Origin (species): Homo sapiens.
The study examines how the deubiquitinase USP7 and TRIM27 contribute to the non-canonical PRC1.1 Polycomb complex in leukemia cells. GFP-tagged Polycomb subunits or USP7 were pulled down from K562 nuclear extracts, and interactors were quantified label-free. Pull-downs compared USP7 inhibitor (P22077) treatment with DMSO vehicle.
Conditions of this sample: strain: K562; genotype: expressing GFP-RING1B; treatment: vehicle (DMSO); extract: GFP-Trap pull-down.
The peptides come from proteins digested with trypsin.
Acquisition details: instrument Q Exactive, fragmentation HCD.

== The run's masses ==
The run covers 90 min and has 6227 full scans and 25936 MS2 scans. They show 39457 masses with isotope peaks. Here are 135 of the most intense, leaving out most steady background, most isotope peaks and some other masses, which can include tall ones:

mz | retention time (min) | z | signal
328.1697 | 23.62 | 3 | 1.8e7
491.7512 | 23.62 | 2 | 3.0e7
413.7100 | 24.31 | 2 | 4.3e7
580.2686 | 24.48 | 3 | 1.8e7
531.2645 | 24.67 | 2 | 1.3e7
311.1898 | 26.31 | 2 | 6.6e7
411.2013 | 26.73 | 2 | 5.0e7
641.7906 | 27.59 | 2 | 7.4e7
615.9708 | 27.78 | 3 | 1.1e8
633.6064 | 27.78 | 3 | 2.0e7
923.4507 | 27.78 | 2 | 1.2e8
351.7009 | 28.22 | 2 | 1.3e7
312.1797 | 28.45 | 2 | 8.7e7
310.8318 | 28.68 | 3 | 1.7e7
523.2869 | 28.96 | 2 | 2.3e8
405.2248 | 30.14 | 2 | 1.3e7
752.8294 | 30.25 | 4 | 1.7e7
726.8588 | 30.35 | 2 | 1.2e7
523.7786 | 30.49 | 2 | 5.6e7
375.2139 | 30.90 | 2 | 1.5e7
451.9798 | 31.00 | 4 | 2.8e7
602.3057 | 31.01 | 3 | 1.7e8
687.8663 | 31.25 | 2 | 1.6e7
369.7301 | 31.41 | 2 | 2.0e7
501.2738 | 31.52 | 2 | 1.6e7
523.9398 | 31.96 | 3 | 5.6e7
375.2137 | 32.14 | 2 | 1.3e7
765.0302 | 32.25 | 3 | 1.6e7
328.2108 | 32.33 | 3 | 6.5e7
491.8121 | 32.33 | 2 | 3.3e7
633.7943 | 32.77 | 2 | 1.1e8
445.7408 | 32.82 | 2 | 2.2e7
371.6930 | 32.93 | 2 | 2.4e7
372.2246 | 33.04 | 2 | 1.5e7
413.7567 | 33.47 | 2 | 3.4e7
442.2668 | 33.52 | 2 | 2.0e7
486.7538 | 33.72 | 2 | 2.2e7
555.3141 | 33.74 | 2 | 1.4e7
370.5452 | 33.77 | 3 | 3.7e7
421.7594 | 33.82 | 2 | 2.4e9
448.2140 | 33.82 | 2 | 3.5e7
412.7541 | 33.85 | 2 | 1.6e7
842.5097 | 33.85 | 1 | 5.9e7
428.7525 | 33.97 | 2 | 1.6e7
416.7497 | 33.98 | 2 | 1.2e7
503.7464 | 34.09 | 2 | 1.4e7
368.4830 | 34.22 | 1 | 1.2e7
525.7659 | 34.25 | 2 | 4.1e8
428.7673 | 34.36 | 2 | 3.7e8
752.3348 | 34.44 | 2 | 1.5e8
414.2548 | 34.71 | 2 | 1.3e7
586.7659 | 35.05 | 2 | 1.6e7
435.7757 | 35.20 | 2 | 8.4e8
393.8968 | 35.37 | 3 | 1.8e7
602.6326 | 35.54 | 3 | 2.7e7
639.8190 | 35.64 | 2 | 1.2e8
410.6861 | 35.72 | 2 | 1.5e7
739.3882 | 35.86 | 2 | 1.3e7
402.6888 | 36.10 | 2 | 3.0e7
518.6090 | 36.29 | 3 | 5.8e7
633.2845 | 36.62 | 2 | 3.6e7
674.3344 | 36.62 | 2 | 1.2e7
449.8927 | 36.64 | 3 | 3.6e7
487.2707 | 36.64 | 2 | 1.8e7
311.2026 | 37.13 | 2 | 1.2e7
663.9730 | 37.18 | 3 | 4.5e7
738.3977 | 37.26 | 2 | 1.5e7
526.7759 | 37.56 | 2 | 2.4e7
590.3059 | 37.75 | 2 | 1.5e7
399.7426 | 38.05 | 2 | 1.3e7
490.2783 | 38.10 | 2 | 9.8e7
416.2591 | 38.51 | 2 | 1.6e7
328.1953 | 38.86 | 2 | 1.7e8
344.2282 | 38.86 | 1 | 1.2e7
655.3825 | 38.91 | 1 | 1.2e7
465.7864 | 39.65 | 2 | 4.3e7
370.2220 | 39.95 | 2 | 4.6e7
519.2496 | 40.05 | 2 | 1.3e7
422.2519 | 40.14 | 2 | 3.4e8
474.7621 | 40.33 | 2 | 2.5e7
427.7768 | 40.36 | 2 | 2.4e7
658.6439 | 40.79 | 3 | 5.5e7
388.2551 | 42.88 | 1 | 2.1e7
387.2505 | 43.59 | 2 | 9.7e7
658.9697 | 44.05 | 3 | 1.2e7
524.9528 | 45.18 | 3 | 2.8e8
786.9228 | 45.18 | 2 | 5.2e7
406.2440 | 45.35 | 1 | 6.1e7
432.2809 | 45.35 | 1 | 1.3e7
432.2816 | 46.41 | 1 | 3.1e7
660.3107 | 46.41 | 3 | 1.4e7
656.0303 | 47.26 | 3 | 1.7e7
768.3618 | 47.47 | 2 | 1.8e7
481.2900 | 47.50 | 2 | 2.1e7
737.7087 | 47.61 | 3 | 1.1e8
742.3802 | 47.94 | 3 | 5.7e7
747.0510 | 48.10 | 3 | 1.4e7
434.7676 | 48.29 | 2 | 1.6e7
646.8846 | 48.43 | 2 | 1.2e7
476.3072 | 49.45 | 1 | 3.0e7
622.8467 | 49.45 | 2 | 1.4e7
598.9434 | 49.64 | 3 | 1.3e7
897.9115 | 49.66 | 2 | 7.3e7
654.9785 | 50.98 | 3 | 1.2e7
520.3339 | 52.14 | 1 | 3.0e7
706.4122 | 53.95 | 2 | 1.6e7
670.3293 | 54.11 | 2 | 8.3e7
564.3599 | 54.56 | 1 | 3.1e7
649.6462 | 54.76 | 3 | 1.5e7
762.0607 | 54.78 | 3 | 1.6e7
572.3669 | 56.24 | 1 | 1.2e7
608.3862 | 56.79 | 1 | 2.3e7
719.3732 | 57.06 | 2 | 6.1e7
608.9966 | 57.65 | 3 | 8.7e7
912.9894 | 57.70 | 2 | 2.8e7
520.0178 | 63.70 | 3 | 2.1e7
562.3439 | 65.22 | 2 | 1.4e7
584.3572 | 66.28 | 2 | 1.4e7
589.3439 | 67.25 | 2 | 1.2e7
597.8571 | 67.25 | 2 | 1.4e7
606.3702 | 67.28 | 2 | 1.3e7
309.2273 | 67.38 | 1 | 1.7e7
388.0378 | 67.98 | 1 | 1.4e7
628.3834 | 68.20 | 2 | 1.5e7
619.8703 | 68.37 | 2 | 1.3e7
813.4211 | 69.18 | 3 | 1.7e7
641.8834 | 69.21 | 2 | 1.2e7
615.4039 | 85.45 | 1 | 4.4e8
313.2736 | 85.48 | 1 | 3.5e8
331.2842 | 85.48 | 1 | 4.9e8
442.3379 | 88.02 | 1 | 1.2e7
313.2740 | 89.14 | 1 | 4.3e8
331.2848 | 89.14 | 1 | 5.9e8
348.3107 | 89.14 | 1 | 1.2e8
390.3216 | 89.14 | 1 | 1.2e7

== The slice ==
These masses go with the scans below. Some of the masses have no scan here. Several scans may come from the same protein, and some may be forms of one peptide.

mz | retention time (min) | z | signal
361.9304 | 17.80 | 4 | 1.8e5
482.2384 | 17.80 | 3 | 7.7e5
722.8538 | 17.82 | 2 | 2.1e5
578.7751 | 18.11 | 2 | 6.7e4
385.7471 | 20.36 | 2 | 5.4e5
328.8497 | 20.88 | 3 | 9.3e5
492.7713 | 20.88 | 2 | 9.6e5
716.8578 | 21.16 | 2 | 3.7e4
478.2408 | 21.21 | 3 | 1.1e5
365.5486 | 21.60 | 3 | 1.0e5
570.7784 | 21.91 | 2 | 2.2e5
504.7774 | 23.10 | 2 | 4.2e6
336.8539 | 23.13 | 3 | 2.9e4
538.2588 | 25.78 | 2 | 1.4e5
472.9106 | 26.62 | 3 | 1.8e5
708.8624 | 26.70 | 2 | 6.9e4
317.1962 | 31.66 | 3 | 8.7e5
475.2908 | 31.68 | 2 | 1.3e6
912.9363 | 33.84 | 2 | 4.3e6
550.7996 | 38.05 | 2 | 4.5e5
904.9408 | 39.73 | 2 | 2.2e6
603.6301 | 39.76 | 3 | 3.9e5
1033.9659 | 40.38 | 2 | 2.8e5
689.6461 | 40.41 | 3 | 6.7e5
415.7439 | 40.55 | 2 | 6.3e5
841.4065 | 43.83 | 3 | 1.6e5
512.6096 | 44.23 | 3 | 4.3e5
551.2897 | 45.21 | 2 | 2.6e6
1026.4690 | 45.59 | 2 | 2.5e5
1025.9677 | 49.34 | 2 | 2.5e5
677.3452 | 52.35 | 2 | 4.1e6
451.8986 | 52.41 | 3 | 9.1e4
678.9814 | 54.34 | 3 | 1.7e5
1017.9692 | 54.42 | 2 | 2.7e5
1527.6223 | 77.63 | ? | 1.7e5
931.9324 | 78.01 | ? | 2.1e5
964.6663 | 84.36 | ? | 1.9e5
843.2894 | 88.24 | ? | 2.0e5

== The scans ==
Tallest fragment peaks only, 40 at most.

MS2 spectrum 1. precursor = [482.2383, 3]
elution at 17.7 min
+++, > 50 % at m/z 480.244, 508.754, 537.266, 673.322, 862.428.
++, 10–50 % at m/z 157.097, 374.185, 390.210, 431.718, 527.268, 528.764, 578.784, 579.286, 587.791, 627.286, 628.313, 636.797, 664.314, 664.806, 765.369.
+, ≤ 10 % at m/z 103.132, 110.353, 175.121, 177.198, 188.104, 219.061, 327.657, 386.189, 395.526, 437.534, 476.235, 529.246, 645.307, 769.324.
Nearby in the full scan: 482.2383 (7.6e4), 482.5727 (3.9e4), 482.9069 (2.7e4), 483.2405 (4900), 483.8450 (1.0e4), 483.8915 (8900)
Top candidate: VGNTGGPPHTHGASR - almost certain, 99%
From: Chromobox protein homolog 2 (CBX2, Q14781)
Marked peaks: 157.097 b2, 175.121 y1, 374.185 y7-H2O++, 390.210 y4, 431.718 y8++, 476.235 precursor-H2O+++, 480.244 y9++, 508.754 y10++, 527.268 y5, 537.266 y11++, 578.784 y12-H2O++, 587.791 y12++, 627.286 b14-NH3++, 628.313 y6, 664.314 y14-H2O++, 664.806 y14-NH3++, 673.322 y14++, 765.369 y7, 862.428 y8

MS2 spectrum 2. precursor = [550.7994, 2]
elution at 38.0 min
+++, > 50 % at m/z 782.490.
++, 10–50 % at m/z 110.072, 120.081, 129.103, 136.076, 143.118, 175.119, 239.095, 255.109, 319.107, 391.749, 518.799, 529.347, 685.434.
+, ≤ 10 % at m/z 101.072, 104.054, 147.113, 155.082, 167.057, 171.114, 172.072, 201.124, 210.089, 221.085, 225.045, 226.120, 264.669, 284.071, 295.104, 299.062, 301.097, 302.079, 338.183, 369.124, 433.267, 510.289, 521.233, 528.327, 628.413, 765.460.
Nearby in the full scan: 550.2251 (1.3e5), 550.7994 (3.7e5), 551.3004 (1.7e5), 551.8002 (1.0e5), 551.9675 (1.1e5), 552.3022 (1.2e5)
Top candidate: NGM[Oxidation]PGVGLLAR - almost certain, 99%
From: Chromobox protein homolog 2 (CBX2, Q14781)
Marked peaks: 104.054 imm M, 143.118 internal-GL-CO, 155.082 internal-PG, 171.114 internal-GL, 172.072 b2, 175.119 y1, 255.109 b3-CH4SO, 301.097 b3-H2O, 302.079 b3-NH3, 319.107 b3, 391.749 y8++, 518.799 precursor-CH4SO++, 529.347 y5, 628.413 y6, 685.434 y7, 765.460 y8-NH3, 782.490 y8

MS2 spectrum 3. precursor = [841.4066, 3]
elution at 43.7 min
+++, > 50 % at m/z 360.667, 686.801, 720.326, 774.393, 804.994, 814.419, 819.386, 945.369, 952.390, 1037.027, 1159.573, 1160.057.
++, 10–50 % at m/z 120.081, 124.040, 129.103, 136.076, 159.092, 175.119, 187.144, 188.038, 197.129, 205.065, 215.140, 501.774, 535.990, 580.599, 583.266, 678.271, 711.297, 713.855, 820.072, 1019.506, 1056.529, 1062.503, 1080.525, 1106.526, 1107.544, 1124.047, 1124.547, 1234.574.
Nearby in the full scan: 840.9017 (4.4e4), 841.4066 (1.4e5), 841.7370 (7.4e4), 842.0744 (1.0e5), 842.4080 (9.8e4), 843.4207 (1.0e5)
Top candidate: GM[Oxidation]ASSPGR[Dimethyl]GGISWQSSIVHYMNR - less likely, 35%
From: Chromobox protein homolog 2 (CBX2, Q14781), if the peptide is right
Marked peaks: 136.076 imm Y, 159.092 imm W, 175.119 y1, 205.065 b2, 360.667 y5++, 583.266 y4, 720.326 y5, 819.386 y6, 820.072 precursor-CH4SO+++, 1019.506 y8, 1037.027 y18++, 1080.525 y19++, 1106.526 y9, 1124.047 y20++, 1124.547 y20++ 13C, 1159.573 y21++

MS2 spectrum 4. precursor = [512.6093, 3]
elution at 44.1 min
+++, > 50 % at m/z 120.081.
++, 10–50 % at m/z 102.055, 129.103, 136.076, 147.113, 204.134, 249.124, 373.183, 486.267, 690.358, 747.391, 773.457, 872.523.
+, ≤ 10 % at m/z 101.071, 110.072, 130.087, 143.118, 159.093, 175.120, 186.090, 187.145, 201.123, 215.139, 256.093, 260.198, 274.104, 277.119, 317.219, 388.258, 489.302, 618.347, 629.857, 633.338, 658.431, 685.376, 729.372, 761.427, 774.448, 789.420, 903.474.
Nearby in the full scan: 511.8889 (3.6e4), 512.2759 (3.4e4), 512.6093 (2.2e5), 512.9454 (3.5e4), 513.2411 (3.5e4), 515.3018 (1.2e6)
Top candidate: RTDIFGVEETAIGK - almost certain, 99%
From: Splicing factor 3A subunit 1 (SF3A1, Q15459)
Marked peaks: 102.055 imm E, 120.081 imm F, 129.103 y1-H2O, 130.087 y1-NH3, 147.113 y1, 204.134 y2, 317.219 y3, 373.183 b3, 388.258 y4, 486.267 b4, 489.302 y5, 618.347 y6, 633.338 b5, 690.358 b6, 729.372 y7-H2O, 747.391 y7, 761.427 a7, 789.420 b7, 903.474 y9

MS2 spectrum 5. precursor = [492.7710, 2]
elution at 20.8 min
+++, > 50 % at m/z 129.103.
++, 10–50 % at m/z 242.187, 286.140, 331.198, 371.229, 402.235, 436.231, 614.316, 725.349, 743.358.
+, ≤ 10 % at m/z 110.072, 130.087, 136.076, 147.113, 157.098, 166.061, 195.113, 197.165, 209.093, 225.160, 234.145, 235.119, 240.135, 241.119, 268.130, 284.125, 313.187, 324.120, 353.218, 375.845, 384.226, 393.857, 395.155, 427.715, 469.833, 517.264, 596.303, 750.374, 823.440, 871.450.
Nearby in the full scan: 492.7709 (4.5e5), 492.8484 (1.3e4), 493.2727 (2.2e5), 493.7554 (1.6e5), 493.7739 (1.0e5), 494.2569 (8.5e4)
Top candidate: LKEPDAPSK - almost certain, 99%
From: Chromobox protein homolog 2 (CBX2, Q14781)
Marked peaks: 129.103 y1-H2O, 130.087 y1-NH3, 147.113 y1, 225.160 b2-NH3, 234.145 y2, 242.187 b2, 284.125 internal-PDA, 313.187 y3-H2O, 331.198 y3, 353.218 b3-H2O, 371.229 b3, 384.226 y4-H2O, 402.235 y4, 427.715 y8-NH3++, 436.231 y8++, 517.264 y5, 596.303 y6-H2O, 614.316 y6, 725.349 y7-H2O, 743.358 y7, 871.450 y8

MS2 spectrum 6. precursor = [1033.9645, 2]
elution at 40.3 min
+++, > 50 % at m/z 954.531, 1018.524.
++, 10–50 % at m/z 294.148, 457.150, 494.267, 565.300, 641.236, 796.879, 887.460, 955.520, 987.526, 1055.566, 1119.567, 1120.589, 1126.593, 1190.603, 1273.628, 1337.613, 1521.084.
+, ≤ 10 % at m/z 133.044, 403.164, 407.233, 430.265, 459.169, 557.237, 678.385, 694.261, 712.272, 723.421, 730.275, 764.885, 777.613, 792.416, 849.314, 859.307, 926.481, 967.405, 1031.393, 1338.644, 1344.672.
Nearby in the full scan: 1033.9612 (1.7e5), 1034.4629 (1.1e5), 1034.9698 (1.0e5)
Top candidate: EAC[Carbamidomethyl]GGPSAM[Oxidation]ATPENLASLM[Oxidation]K - almost certain, 99%
From: Chromobox protein homolog 2 (CBX2, Q14781)
Marked peaks: 133.044 imm C(cam), 294.148 y2, 403.164 internal-PSAM[Oxidation], 407.233 y3, 430.265 y4-CH4SO, 457.150 b5-H2O, 494.267 y4, 565.300 y5, 641.236 b7-H2O, 678.385 y6, 712.272 b8-H2O, 730.275 b8, 764.885 y15-CH4SO++, 792.416 y7, 796.879 y15++, 859.307 b9-H2O, 1018.524 y9, 1031.393 b11-H2O, 1055.566 y10-CH4SO, 1119.567 y10, 1190.603 y11, 1344.672 y13-CH4SO

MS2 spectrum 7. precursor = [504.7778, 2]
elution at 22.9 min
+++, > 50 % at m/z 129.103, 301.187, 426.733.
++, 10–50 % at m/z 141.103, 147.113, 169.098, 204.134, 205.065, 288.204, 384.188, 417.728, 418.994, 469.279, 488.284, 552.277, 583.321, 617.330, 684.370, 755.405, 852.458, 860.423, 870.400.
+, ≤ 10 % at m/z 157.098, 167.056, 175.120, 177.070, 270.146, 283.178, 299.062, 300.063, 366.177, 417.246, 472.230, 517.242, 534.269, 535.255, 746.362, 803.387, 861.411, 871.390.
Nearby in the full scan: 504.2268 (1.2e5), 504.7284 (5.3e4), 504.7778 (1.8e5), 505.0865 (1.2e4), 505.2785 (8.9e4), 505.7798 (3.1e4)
Top candidate: GVPATNPAPGK - almost certain, 99%
From: Chromobox protein homolog 2 (CBX2, Q14781)
Marked peaks: 129.103 a2, 141.103 internal-PA-CO, 147.113 y1, 157.098 b2, 169.098 internal-PA, 204.134 y2, 270.146 internal-PAT, 283.178 y3-H2O, 301.187 y3, 384.188 internal-PATN, 417.728 y9-H2O++, 426.733 y9++, 469.279 y5, 552.277 internal-PATNPA, 583.321 y6, 684.370 y7, 755.405 y8, 852.458 y9
Likely co-fragmented peptide: M[Oxidation]GGEEAEIR/2 at m/z 504.23, with 175.120 y1, 205.065 b2, 288.204 y2, 417.246 y3, 488.284 y4, 617.330 y5, 803.387 y7

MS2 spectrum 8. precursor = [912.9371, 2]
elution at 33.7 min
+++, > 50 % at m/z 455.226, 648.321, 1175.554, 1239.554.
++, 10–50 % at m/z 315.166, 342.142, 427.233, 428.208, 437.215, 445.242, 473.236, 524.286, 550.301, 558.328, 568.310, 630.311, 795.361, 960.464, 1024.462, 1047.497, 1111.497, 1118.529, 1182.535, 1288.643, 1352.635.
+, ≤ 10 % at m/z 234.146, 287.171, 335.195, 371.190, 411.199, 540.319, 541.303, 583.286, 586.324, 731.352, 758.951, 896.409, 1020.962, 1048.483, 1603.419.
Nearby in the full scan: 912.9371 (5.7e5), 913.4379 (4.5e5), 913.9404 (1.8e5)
Top candidate: GTGSGLIGASGATM[Oxidation]PTDTSK - almost certain, 99%
From: Chromobox protein homolog 2 (CBX2, Q14781)
Marked peaks: 234.146 y2, 315.166 internal-GSGL, 335.195 y3, 342.142 b5-H2O, 445.242 a6, 455.226 b6-H2O, 473.236 b6, 558.328 a7, 568.310 b7-H2O, 586.324 b7, 630.311 y6-H2O, 648.321 y6, 795.361 y7, 896.409 y8, 960.464 y10-CH4SO, 1024.462 y10, 1047.497 y11-CH4SO, 1111.497 y11, 1118.529 y12-CH4SO, 1175.554 y13-CH4SO, 1182.535 y12, 1239.554 y13, 1288.643 y14-CH4SO, 1352.635 y14

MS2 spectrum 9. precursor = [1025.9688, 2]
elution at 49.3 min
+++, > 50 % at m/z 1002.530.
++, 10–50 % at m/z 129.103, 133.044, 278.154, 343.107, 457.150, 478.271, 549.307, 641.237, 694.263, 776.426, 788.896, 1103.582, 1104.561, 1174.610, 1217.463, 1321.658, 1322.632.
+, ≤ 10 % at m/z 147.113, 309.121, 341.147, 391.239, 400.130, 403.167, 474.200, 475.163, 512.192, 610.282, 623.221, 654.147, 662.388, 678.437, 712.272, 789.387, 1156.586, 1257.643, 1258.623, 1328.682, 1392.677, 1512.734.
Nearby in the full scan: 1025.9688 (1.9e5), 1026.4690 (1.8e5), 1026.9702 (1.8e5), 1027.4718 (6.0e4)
Compared with scan 6, this peptide measures about 15.99 Da lighter. Shifted by that mass: scan 6's y2 to 278.154, y3 to 391.239, y4 to 478.271, y5 to 549.307, y6 to 662.388.
Top candidate: EAC[Carbamidomethyl]GGPSAM[Oxidation]ATPENLASLMK - almost certain, 99%
From: Chromobox protein homolog 2 (CBX2, Q14781)
Marked peaks: 129.103 y1-H2O, 133.044 imm C(cam), 147.113 y1, 278.154 y2, 341.147 internal-PEN, 343.107 b3-H2O, 391.239 y3, 400.130 b4-H2O, 403.167 internal-PSAM[Oxidation], 457.150 b5-H2O, 474.200 internal-PSAM[Oxidation]A, 475.163 b5, 478.271 y4, 549.307 y5, 641.237 b7-H2O, 662.388 y6, 712.272 b8-H2O, 776.426 y7, 788.896 y15++, 1002.530 y9, 1103.582 y10, 1156.586 y11-H2O, 1174.610 y11, 1321.658 y12, 1328.682 y13-CH4SO, 1392.677 y13

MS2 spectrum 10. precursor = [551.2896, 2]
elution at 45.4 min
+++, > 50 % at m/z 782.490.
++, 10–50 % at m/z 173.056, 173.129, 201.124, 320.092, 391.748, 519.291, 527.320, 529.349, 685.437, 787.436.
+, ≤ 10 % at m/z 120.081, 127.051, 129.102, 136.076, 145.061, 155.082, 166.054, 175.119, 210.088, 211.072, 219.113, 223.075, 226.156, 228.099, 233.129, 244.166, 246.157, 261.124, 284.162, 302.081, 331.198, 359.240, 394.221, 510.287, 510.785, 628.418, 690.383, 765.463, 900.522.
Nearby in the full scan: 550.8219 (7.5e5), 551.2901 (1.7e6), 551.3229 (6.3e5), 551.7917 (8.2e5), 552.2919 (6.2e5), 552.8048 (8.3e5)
Relative to scan 2, this peptide measures about 0.98 Da heavier. Recurring here: scan 2's y1, y5, y6, y7, y8 and y8++. Moved by the same mass: that scan's b2 to 173.056, b3 to 320.092.
Top candidate: N[Deamidated]GM[Oxidation]PGVGLLAR - almost certain, 98%
From: Chromobox protein homolog 2 (CBX2, Q14781)
Marked peaks: 145.061 a2, 155.082 internal-PG, 173.056 b2, 175.119 y1, 246.157 y2, 302.081 b3-H2O, 320.092 b3, 359.240 y3, 391.748 y8++, 519.291 precursor-CH4SO++, 529.349 y5, 628.418 y6, 685.437 y7, 765.463 y8-NH3, 782.490 y8

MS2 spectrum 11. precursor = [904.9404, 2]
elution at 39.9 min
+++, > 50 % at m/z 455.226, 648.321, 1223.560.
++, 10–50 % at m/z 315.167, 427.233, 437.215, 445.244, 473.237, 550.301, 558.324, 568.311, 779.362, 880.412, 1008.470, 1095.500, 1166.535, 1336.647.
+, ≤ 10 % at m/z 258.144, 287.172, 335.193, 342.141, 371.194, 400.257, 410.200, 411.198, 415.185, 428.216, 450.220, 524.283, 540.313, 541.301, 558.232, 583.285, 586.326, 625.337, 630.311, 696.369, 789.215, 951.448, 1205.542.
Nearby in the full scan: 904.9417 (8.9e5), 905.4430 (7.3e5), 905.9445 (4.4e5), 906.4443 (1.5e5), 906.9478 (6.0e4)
Relative to scan 8, the neutral mass is about 15.99 Da lighter. The peaks in common include that scan's b6, b7, y3 and y6. Moved by the same mass: scan 8's y7 to 779.362, y8 to 880.412, y10 to 1008.470, y11 to 1095.500, y12 to 1166.535.
Top candidate: GTGSGLIGASGATMPTDTSK - almost certain, 99%
From: Chromobox protein homolog 2 (CBX2, Q14781)
Marked peaks: 258.144 internal-SGL, 315.167 internal-GSGL, 335.193 y3, 342.141 b5-H2O, 415.185 internal-PTDT, 445.244 a6, 450.220 y4, 455.226 b6-H2O, 473.237 b6, 558.324 a7, 568.311 b7-H2O, 586.326 b7, 625.337 b8-H2O, 630.311 y6-H2O, 648.321 y6, 696.369 b9-H2O, 779.362 y7, 880.412 y8, 951.448 y9, 1008.470 y10, 1095.500 y11, 1166.535 y12, 1205.542 y13-H2O, 1223.560 y13, 1336.647 y14

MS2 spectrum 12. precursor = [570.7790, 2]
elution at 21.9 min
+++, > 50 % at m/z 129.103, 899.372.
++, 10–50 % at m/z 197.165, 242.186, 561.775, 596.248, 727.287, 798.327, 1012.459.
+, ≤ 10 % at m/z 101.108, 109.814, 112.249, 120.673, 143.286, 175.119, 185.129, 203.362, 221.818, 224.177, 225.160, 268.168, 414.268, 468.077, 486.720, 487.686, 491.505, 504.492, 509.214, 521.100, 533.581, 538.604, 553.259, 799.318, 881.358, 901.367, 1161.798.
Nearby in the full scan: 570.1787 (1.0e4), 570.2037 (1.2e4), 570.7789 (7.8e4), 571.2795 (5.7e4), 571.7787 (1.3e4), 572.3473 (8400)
Top candidate: KLTAMSSC[Carbamidomethyl]SR - almost certain, 99%
From: Chromobox protein homolog 2 (CBX2, Q14781)
Marked peaks: 101.108 a1, 175.119 y1, 224.177 b2-H2O, 225.160 b2-NH3, 242.186 b2, 414.268 b4, 509.214 y4, 561.775 precursor-H2O++, 596.248 y5, 727.287 y6, 798.327 y7, 881.358 y8-H2O, 899.372 y8, 1012.459 y9

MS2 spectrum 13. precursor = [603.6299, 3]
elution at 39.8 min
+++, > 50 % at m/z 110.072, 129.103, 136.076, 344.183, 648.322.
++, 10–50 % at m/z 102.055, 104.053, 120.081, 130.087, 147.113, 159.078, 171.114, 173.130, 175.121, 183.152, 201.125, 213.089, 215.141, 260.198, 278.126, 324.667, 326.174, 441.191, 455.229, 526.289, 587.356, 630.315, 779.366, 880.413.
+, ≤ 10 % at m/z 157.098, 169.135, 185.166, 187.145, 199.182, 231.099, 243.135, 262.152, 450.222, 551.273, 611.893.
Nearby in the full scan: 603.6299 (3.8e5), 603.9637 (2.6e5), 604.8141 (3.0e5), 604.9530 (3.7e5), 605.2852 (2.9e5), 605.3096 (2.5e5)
Same neutral mass as scan 11, in a different charge state and at about the same time. Shared peaks include scan 11's y4, y6, y7 and y8.
Top candidate: GTGSGLIGASGATMPTDTSK - highly likely, 90%
From: Chromobox protein homolog 2 (CBX2, Q14781)
Marked peaks: 104.053 imm M, 129.103 y1-H2O, 130.087 y1-NH3, 147.113 y1, 159.078 b2, 324.667 y6++, 450.222 y4, 455.229 b6-H2O, 551.273 y5, 630.315 y6-H2O, 648.322 y6, 779.366 y7, 880.413 y8

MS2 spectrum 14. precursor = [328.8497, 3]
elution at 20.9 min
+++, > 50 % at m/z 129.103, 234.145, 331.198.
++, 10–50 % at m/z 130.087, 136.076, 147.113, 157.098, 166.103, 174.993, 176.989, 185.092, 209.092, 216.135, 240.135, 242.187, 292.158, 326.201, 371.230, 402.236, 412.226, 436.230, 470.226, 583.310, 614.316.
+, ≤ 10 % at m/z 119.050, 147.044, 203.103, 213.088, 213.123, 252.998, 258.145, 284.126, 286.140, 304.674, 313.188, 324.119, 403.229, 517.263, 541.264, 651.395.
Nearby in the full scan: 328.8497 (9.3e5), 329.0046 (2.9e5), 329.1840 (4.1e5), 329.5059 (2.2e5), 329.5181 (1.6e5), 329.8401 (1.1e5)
The same neutral mass as scan 5, in a different charge state and at about the same time. Shared peaks include scan 5's b3, y1, y2, y3, y4, y5, y6 and y8++.
Top candidate: LKEPDAPSK - almost certain, 99%
From: Chromobox protein homolog 2 (CBX2, Q14781)
Marked peaks: 129.103 y1-H2O, 130.087 y1-NH3, 147.113 y1, 157.098 y3-H2O++, 166.103 y3++, 185.092 internal-PS, 213.088 internal-PD, 216.135 y2-H2O, 234.145 y2, 240.135 internal-KE-H2O, 242.187 b2, 258.145 internal-KE, 284.126 internal-PDA, 292.158 b5++, 313.188 y3-H2O, 331.198 y3, 371.230 b3, 402.236 y4, 436.230 y8++, 470.226 internal-KEPD, 517.263 y5, 583.310 b5, 614.316 y6

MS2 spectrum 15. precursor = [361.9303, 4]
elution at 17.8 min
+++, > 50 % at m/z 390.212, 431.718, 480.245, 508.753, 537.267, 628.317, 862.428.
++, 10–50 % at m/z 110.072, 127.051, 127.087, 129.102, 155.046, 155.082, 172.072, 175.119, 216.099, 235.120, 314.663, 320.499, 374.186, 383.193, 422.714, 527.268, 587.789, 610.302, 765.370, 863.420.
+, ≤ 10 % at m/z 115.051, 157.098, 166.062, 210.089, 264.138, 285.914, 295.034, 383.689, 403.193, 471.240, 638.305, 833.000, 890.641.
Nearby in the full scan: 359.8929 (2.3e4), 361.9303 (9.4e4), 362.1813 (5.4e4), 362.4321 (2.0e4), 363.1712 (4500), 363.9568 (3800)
Same neutral mass as scan 1, in a different charge state and at about the same time. Recurring here: scan 1's y6, y7, y8, y8++, y9++, y10++, y11++ and y12++.
Top candidate: VGNTGGPPHTHGASR - highly likely, 90%
From: Chromobox protein homolog 2 (CBX2, Q14781)
Marked peaks: 110.072 imm H, 115.051 internal-GG, 127.087 internal-GP-CO, 129.102 a2, 155.082 internal-GP, 157.098 b2, 172.072 internal-GN, 175.119 y1, 216.099 internal-NT, 235.120 internal-PH, 264.138 y5++, 314.663 y6++, 320.499 y9+++, 374.186 y7-H2O++, 383.193 y7++, 390.212 y4, 422.714 y8-H2O++, 431.718 y8++, 471.240 y9-H2O++, 480.245 y9++, 508.753 y10++, 527.268 y5, 537.267 y11++, 587.789 y12++, 610.302 y6-H2O, 628.317 y6, 765.370 y7, 862.428 y8

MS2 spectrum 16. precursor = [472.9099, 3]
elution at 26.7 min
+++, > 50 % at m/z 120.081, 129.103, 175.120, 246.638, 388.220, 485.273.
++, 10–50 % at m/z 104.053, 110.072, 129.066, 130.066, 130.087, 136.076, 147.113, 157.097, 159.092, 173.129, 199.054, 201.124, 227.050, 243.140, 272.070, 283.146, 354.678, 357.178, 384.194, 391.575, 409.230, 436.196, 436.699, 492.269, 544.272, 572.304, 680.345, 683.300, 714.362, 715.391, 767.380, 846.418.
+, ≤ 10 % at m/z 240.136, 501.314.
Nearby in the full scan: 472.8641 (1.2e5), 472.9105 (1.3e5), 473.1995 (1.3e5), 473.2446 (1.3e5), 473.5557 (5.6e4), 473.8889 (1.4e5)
Top candidate: TQKGELGMSPPGSK - highly likely, 90%
From: Chromobox protein homolog 2 (CBX2, Q14781)
Marked peaks: 104.053 imm M, 129.103 y1-H2O, 130.087 y1-NH3, 147.113 y1, 243.140 y5++, 357.178 internal-GELG, 388.220 y4, 485.273 y5, 544.272 b5, 572.304 y6

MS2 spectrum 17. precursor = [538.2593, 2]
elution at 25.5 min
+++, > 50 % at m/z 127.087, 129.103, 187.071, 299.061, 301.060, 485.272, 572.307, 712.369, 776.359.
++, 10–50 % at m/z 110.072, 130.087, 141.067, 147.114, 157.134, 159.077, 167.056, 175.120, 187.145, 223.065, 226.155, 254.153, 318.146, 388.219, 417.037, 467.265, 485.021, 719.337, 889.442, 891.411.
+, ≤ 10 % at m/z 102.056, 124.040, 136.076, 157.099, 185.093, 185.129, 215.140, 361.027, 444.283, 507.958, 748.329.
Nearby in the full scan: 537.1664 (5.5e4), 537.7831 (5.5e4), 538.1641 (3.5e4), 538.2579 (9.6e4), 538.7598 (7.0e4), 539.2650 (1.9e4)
Against scan 16, this peptide measures about 341.20 Da lighter. The peaks in common include that scan's y1, y4, y5 and y6.
Top candidate: GELGM[Oxidation]SPPGSK - almost certain, 99%
From: Chromobox protein homolog 2 (CBX2, Q14781)
Marked peaks: 102.056 imm E, 129.103 y1-H2O, 130.087 y1-NH3, 147.114 y1, 157.099 internal-SP-CO, 159.077 a2, 185.093 internal-SP, 187.071 b2, 318.146 internal-LGM[Oxidation], 388.219 y4, 467.265 y5-H2O, 485.272 y5, 572.307 y6, 719.337 y7, 776.359 y8, 889.442 y9

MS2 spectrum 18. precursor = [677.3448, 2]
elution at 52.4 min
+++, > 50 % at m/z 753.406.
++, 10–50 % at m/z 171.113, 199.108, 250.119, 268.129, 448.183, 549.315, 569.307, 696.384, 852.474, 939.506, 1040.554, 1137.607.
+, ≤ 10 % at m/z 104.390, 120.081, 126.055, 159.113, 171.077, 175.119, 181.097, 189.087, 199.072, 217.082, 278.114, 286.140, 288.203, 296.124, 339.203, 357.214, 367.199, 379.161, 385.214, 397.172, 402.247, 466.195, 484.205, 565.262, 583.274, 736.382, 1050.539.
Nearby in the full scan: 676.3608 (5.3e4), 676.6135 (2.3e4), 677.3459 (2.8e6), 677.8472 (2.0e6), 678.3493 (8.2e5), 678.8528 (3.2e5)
Top candidate: ESPTSVGFFNLR - almost certain, 99%
From: Chromobox protein homolog 2 (CBX2, Q14781)
Marked peaks: 120.081 imm F, 171.113 internal-PT-CO, 175.119 y1, 181.097 internal-PT-H2O, 189.087 a2, 199.072 b2-H2O, 199.108 internal-PT, 217.082 b2, 286.140 a3, 288.203 y2, 296.124 b3-H2O, 397.172 b4-H2O, 402.247 y3, 484.205 b5-H2O, 549.315 y4, 569.307 y10++, 583.274 b6-H2O, 696.384 y5, 736.382 y6-NH3, 753.406 y6, 852.474 y7, 939.506 y8, 1040.554 y9, 1137.607 y10

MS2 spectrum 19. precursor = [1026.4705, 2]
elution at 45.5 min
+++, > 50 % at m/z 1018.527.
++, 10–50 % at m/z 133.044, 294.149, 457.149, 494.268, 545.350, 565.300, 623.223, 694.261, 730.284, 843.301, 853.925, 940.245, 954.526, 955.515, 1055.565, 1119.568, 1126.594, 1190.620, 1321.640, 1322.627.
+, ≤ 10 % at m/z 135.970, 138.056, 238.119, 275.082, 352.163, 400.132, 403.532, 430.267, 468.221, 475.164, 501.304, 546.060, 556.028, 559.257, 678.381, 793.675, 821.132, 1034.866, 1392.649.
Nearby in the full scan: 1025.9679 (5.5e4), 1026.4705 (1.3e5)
Top candidate: EAC[Carbamidomethyl]GGPSAMATPENLASLM[Oxidation]K isolated at M+1 - highly likely, 90%
From: Chromobox protein homolog 2 (CBX2, Q14781)
Marked peaks: 133.044 imm C(cam), 275.082 internal-C[Carbamidomethyl]GG, 294.149 y2, 400.132 b4-H2O, 430.267 y4-CH4SO, 457.149 b5-H2O, 475.164 b5, 494.268 y4, 501.304 y5-CH4SO, 559.257 internal-PSAMAT, 565.300 y5, 678.381 y6, 730.284 b8, 843.301 b9-H2O, 954.526 y9-CH4SO, 1018.527 y9, 1119.568 y10, 1190.620 y11, 1321.640 y12

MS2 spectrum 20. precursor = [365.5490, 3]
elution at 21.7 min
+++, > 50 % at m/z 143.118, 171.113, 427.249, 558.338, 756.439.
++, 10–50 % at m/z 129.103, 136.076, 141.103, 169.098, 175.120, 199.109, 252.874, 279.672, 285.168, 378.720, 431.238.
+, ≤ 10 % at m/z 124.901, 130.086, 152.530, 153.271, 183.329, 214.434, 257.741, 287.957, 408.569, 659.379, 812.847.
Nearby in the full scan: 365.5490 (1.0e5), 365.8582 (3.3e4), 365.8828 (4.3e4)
Top candidate: AVAPPTPASKR - almost certain, 99%
From: Chromobox protein homolog 2 (CBX2, Q14781)
Marked peaks: 141.103 internal-AP-CO, 143.118 a2, 169.098 internal-AP, 171.113 b2, 175.120 y1, 199.109 internal-PT, 279.672 y5++, 285.168 y8+++, 378.720 y7++, 427.249 y8++, 558.338 y5, 659.379 y6, 756.439 y7

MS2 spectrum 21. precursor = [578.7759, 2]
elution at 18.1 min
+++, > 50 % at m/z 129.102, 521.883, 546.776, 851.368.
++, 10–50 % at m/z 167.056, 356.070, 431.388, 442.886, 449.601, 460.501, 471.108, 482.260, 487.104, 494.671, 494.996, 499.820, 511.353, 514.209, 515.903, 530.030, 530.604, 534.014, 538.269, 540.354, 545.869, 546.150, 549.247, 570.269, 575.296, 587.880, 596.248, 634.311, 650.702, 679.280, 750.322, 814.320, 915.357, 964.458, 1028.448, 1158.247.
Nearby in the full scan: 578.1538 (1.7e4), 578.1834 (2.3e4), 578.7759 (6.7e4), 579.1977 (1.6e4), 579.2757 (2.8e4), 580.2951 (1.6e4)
Compared with scan 12, the neutral mass is about 15.99 Da heavier. The peaks in common include scan 12's y5. Moved by the same mass: scan 12's y7 to 814.320, y8 to 915.357, y9 to 1028.448.
Top candidate: KLTAM[Oxidation]SSC[Carbamidomethyl]SR - highly likely, 90%
From: Chromobox protein homolog 2 (CBX2, Q14781)
Marked peaks: 546.776 precursor-CH4SO++, 570.269 precursor-NH3++, 596.248 y5, 679.280 y6-CH4SO, 750.322 y7-CH4SO, 814.320 y7, 851.368 y8-CH4SO, 915.357 y8, 964.458 y9-CH4SO, 1028.448 y9

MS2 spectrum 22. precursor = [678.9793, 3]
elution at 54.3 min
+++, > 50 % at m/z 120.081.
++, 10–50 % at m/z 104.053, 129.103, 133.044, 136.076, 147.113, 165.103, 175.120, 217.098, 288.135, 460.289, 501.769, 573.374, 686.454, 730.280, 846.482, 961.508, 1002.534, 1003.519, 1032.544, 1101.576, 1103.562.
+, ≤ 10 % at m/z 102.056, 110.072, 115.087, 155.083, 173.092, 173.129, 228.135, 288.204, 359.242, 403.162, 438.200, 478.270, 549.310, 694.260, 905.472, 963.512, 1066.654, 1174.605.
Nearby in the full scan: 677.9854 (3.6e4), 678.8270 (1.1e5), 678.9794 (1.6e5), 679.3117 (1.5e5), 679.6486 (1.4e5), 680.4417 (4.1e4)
Relative to scan 9, the neutral mass is about 16.01 Da lighter. The peaks in common include that scan's y1, y4, y5, y9, y10 and y11.
Top candidate: EAC[Carbamidomethyl]GGPSAMATPENLASLMK - highly likely, 90%
From: Chromobox protein homolog 2 (CBX2, Q14781)
Marked peaks: 102.056 a1, 104.053 imm M, 129.103 y1-H2O, 133.044 imm C(cam), 147.113 y1, 173.092 a2, 478.270 y4, 501.769 y9++, 549.310 y5, 730.280 b8, 905.472 y8, 1002.534 y9, 1103.562 y10, 1174.605 y11

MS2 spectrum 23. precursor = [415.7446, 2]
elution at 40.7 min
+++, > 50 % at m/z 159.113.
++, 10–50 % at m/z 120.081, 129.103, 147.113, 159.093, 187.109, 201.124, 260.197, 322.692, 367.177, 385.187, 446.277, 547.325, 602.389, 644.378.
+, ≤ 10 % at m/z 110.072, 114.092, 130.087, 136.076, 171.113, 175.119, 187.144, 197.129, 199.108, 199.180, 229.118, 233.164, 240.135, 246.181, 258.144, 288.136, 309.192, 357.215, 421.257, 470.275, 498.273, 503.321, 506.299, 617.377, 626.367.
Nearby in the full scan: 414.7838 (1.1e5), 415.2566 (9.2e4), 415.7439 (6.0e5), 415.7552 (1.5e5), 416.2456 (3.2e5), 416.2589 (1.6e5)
Top candidate: SVPTWLK - highly likely, 90%
From: Small ribosomal subunit protein uS15 (RPS13, P62277)
Marked peaks: 129.103 y1-H2O, 130.087 y1-NH3, 147.113 y1, 159.093 imm W, 159.113 a2, 171.113 internal-PT-CO, 187.109 b2, 197.129 internal-VP, 199.108 internal-PT, 260.197 y2, 288.136 internal-TW, 322.692 y5++, 367.177 internal-PTW-H2O, 385.187 internal-PTW, 446.277 y3, 498.273 internal-PTWL, 547.325 y4, 626.367 y5-H2O, 644.378 y5

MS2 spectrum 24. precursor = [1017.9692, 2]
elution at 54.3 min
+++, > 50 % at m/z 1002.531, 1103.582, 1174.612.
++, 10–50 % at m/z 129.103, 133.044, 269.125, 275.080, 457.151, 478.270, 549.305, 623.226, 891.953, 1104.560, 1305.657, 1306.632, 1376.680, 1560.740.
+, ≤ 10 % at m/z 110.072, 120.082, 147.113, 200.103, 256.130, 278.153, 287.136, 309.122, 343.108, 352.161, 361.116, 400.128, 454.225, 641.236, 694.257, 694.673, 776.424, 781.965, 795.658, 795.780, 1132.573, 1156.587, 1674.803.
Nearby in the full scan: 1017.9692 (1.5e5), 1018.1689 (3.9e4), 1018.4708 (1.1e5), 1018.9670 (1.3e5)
Same neutral mass as scan 22, in a different charge state and at about the same time. The peaks in common include scan 22's y1, y4, y5, y9, y10 and y11.
Top candidate: EAC[Carbamidomethyl]GGPSAMATPENLASLMK - almost certain, 99%
From: Chromobox protein homolog 2 (CBX2, Q14781)
Marked peaks: 129.103 y1-H2O, 133.044 imm C(cam), 147.113 y1, 256.130 internal-PSA, 275.080 internal-C[Carbamidomethyl]GG, 278.153 y2, 343.108 b3-H2O, 361.116 b3, 400.128 b4-H2O, 457.151 b5-H2O, 478.270 y4, 549.305 y5, 641.236 b7-H2O, 776.424 y7, 1002.531 y9, 1103.582 y10, 1156.587 y11-H2O, 1174.612 y11, 1305.657 y12, 1376.680 y13, 1674.803 y17

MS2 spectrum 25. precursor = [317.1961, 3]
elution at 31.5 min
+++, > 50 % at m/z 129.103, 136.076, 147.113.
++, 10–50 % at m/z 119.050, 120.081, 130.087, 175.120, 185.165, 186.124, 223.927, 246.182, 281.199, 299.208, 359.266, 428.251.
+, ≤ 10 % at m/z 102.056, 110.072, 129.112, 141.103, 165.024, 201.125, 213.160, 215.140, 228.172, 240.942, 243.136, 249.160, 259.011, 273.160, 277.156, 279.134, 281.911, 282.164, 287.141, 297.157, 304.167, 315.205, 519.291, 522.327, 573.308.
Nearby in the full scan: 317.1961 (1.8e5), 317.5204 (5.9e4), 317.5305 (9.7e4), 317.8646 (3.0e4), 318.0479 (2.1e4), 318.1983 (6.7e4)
Top candidate: GKLEYLVK - almost certain, 99%
From: Chromobox protein homolog 2 (CBX2, Q14781)
Marked peaks: 102.056 imm E, 129.103 y1-H2O, 130.087 y1-NH3, 136.076 imm Y, 141.103 b3-H2O++, 147.113 y1, 185.165 internal-LV-CO, 186.124 b2, 213.160 internal-LV, 215.140 internal-LE-CO, 228.172 y2-H2O, 243.136 internal-LE, 246.182 y2, 249.160 internal-YL-CO, 277.156 internal-YL, 281.199 b3-H2O, 299.208 b3, 359.266 y3, 428.251 b4, 522.327 y4, 573.308 b5-H2O

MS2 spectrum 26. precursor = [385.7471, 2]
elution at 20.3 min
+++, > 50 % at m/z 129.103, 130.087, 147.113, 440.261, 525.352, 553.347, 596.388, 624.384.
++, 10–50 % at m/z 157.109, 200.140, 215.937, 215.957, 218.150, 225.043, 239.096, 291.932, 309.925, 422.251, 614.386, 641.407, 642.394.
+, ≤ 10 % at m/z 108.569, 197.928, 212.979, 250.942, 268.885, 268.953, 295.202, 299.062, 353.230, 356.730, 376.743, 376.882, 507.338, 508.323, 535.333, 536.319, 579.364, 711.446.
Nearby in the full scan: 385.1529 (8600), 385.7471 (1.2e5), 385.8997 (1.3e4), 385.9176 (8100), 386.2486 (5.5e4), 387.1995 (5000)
Top candidate: RPVSLAK - almost certain, 99%
From: Chromobox protein homolog 2 (CBX2, Q14781) (or a close relative)
Marked peaks: 129.103 y1-H2O, 130.087 y1-NH3, 147.113 y1, 200.140 y2-H2O, 218.150 y2, 353.230 b3, 376.743 precursor-H2O++, 422.251 b4-H2O, 440.261 b4, 525.352 a5, 535.333 b5-H2O, 536.319 b5-NH3, 553.347 b5, 596.388 a6, 614.386 y6, 624.384 b6

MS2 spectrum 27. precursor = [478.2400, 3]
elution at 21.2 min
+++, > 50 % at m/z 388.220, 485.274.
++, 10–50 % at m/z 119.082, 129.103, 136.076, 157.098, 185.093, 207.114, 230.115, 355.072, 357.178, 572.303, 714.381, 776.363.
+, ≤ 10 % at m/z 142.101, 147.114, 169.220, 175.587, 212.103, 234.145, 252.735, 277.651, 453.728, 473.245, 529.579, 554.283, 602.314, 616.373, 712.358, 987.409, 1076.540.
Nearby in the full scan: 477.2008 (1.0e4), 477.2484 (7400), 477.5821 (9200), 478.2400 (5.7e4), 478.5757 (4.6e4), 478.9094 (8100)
Against scan 16, this peptide measures about 15.99 Da heavier. Recurring here: that scan's y1, y4, y5 and y6.
Top candidate: TQKGELGM[Oxidation]SPPGSK - highly likely, 90%
From: Chromobox protein homolog 2 (CBX2, Q14781)
Marked peaks: 129.103 y1-H2O, 147.114 y1, 157.098 internal-SP-CO, 185.093 internal-SP, 212.103 b2-H2O, 230.115 b2, 234.145 y2, 277.651 y6-H2O++, 357.178 internal-GELG, 388.220 y4, 485.274 y5, 572.303 y6, 602.314 y12++, 714.381 b7, 776.363 y8

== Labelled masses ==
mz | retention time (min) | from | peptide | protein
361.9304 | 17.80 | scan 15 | VGNTGGPPHTHGASR | CBX2
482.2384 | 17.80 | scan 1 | VGNTGGPPHTHGASR | CBX2
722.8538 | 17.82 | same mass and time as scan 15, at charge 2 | VGNTGGPPHTHGASR | CBX2
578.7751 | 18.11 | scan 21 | KLTAM[Oxidation]SSC[Carbamidomethyl]SR | CBX2
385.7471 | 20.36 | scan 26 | RPVSLAK | CBX2 (or a close relative)
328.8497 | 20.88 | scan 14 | LKEPDAPSK | CBX2
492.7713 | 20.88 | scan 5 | LKEPDAPSK | CBX2
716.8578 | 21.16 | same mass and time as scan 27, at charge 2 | TQKGELGM[Oxidation]SPPGSK | CBX2
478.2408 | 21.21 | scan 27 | TQKGELGM[Oxidation]SPPGSK | CBX2
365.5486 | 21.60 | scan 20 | AVAPPTPASKR | CBX2
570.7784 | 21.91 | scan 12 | KLTAMSSC[Carbamidomethyl]SR | CBX2
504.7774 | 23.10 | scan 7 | GVPATNPAPGK | CBX2
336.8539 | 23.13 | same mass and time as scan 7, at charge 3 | GVPATNPAPGK | CBX2
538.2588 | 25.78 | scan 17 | GELGM[Oxidation]SPPGSK | CBX2
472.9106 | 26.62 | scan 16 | TQKGELGMSPPGSK | CBX2
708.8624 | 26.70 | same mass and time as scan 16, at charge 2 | TQKGELGMSPPGSK | CBX2
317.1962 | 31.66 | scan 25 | GKLEYLVK | CBX2
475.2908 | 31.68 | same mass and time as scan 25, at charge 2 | GKLEYLVK | CBX2
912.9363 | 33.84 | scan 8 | GTGSGLIGASGATM[Oxidation]PTDTSK | CBX2
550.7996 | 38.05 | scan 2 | NGM[Oxidation]PGVGLLAR | CBX2
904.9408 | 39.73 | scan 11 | GTGSGLIGASGATMPTDTSK | CBX2
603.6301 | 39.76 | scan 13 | GTGSGLIGASGATMPTDTSK | CBX2
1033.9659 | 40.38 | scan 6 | EAC[Carbamidomethyl]GGPSAM[Oxidation]ATPENLASLM[Oxidation]K | CBX2
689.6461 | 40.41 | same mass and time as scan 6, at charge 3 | EAC[Carbamidomethyl]GGPSAM[Oxidation]ATPENLASLM[Oxidation]K | CBX2
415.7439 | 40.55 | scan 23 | SVPTWLK | RPS13
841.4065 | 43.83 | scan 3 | GM[Oxidation]ASSPGR[Dimethyl]GGISWQSSIVHYMNR (only a guess) | CBX2, if the peptide is right
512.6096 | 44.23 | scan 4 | RTDIFGVEETAIGK | SF3A1
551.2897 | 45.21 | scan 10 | N[Deamidated]GM[Oxidation]PGVGLLAR | CBX2
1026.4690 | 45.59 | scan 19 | EAC[Carbamidomethyl]GGPSAMATPENLASLM[Oxidation]K isolated at M+1 | CBX2
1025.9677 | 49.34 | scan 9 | EAC[Carbamidomethyl]GGPSAM[Oxidation]ATPENLASLMK | CBX2
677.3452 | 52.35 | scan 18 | ESPTSVGFFNLR | CBX2
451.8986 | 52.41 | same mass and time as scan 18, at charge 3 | ESPTSVGFFNLR | CBX2
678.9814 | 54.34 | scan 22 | EAC[Carbamidomethyl]GGPSAMATPENLASLMK | CBX2
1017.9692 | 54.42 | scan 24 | EAC[Carbamidomethyl]GGPSAMATPENLASLMK | CBX2
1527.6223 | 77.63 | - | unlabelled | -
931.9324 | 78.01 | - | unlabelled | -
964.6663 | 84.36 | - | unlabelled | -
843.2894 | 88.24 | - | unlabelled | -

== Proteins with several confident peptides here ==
- Scans 1, 2, 5, 6, 7, 8, 9, 10, 11, 12, 13, 14, 15, 16, 17, 18, 19, 20, 21, 22, 24, 25, 26 and 27: 13 peptides of Chromobox protein homolog 2 (CBX2, Q14781). These scans cover residues 25-32, 82-91, 95-103, 178-184, 220-239, 294-307, 321-335, 363-373, 380-410, 418-428 and 519-530 of its 532 residues. 1 of the peptides could also come from a close relative. Scan 3 may belong here too.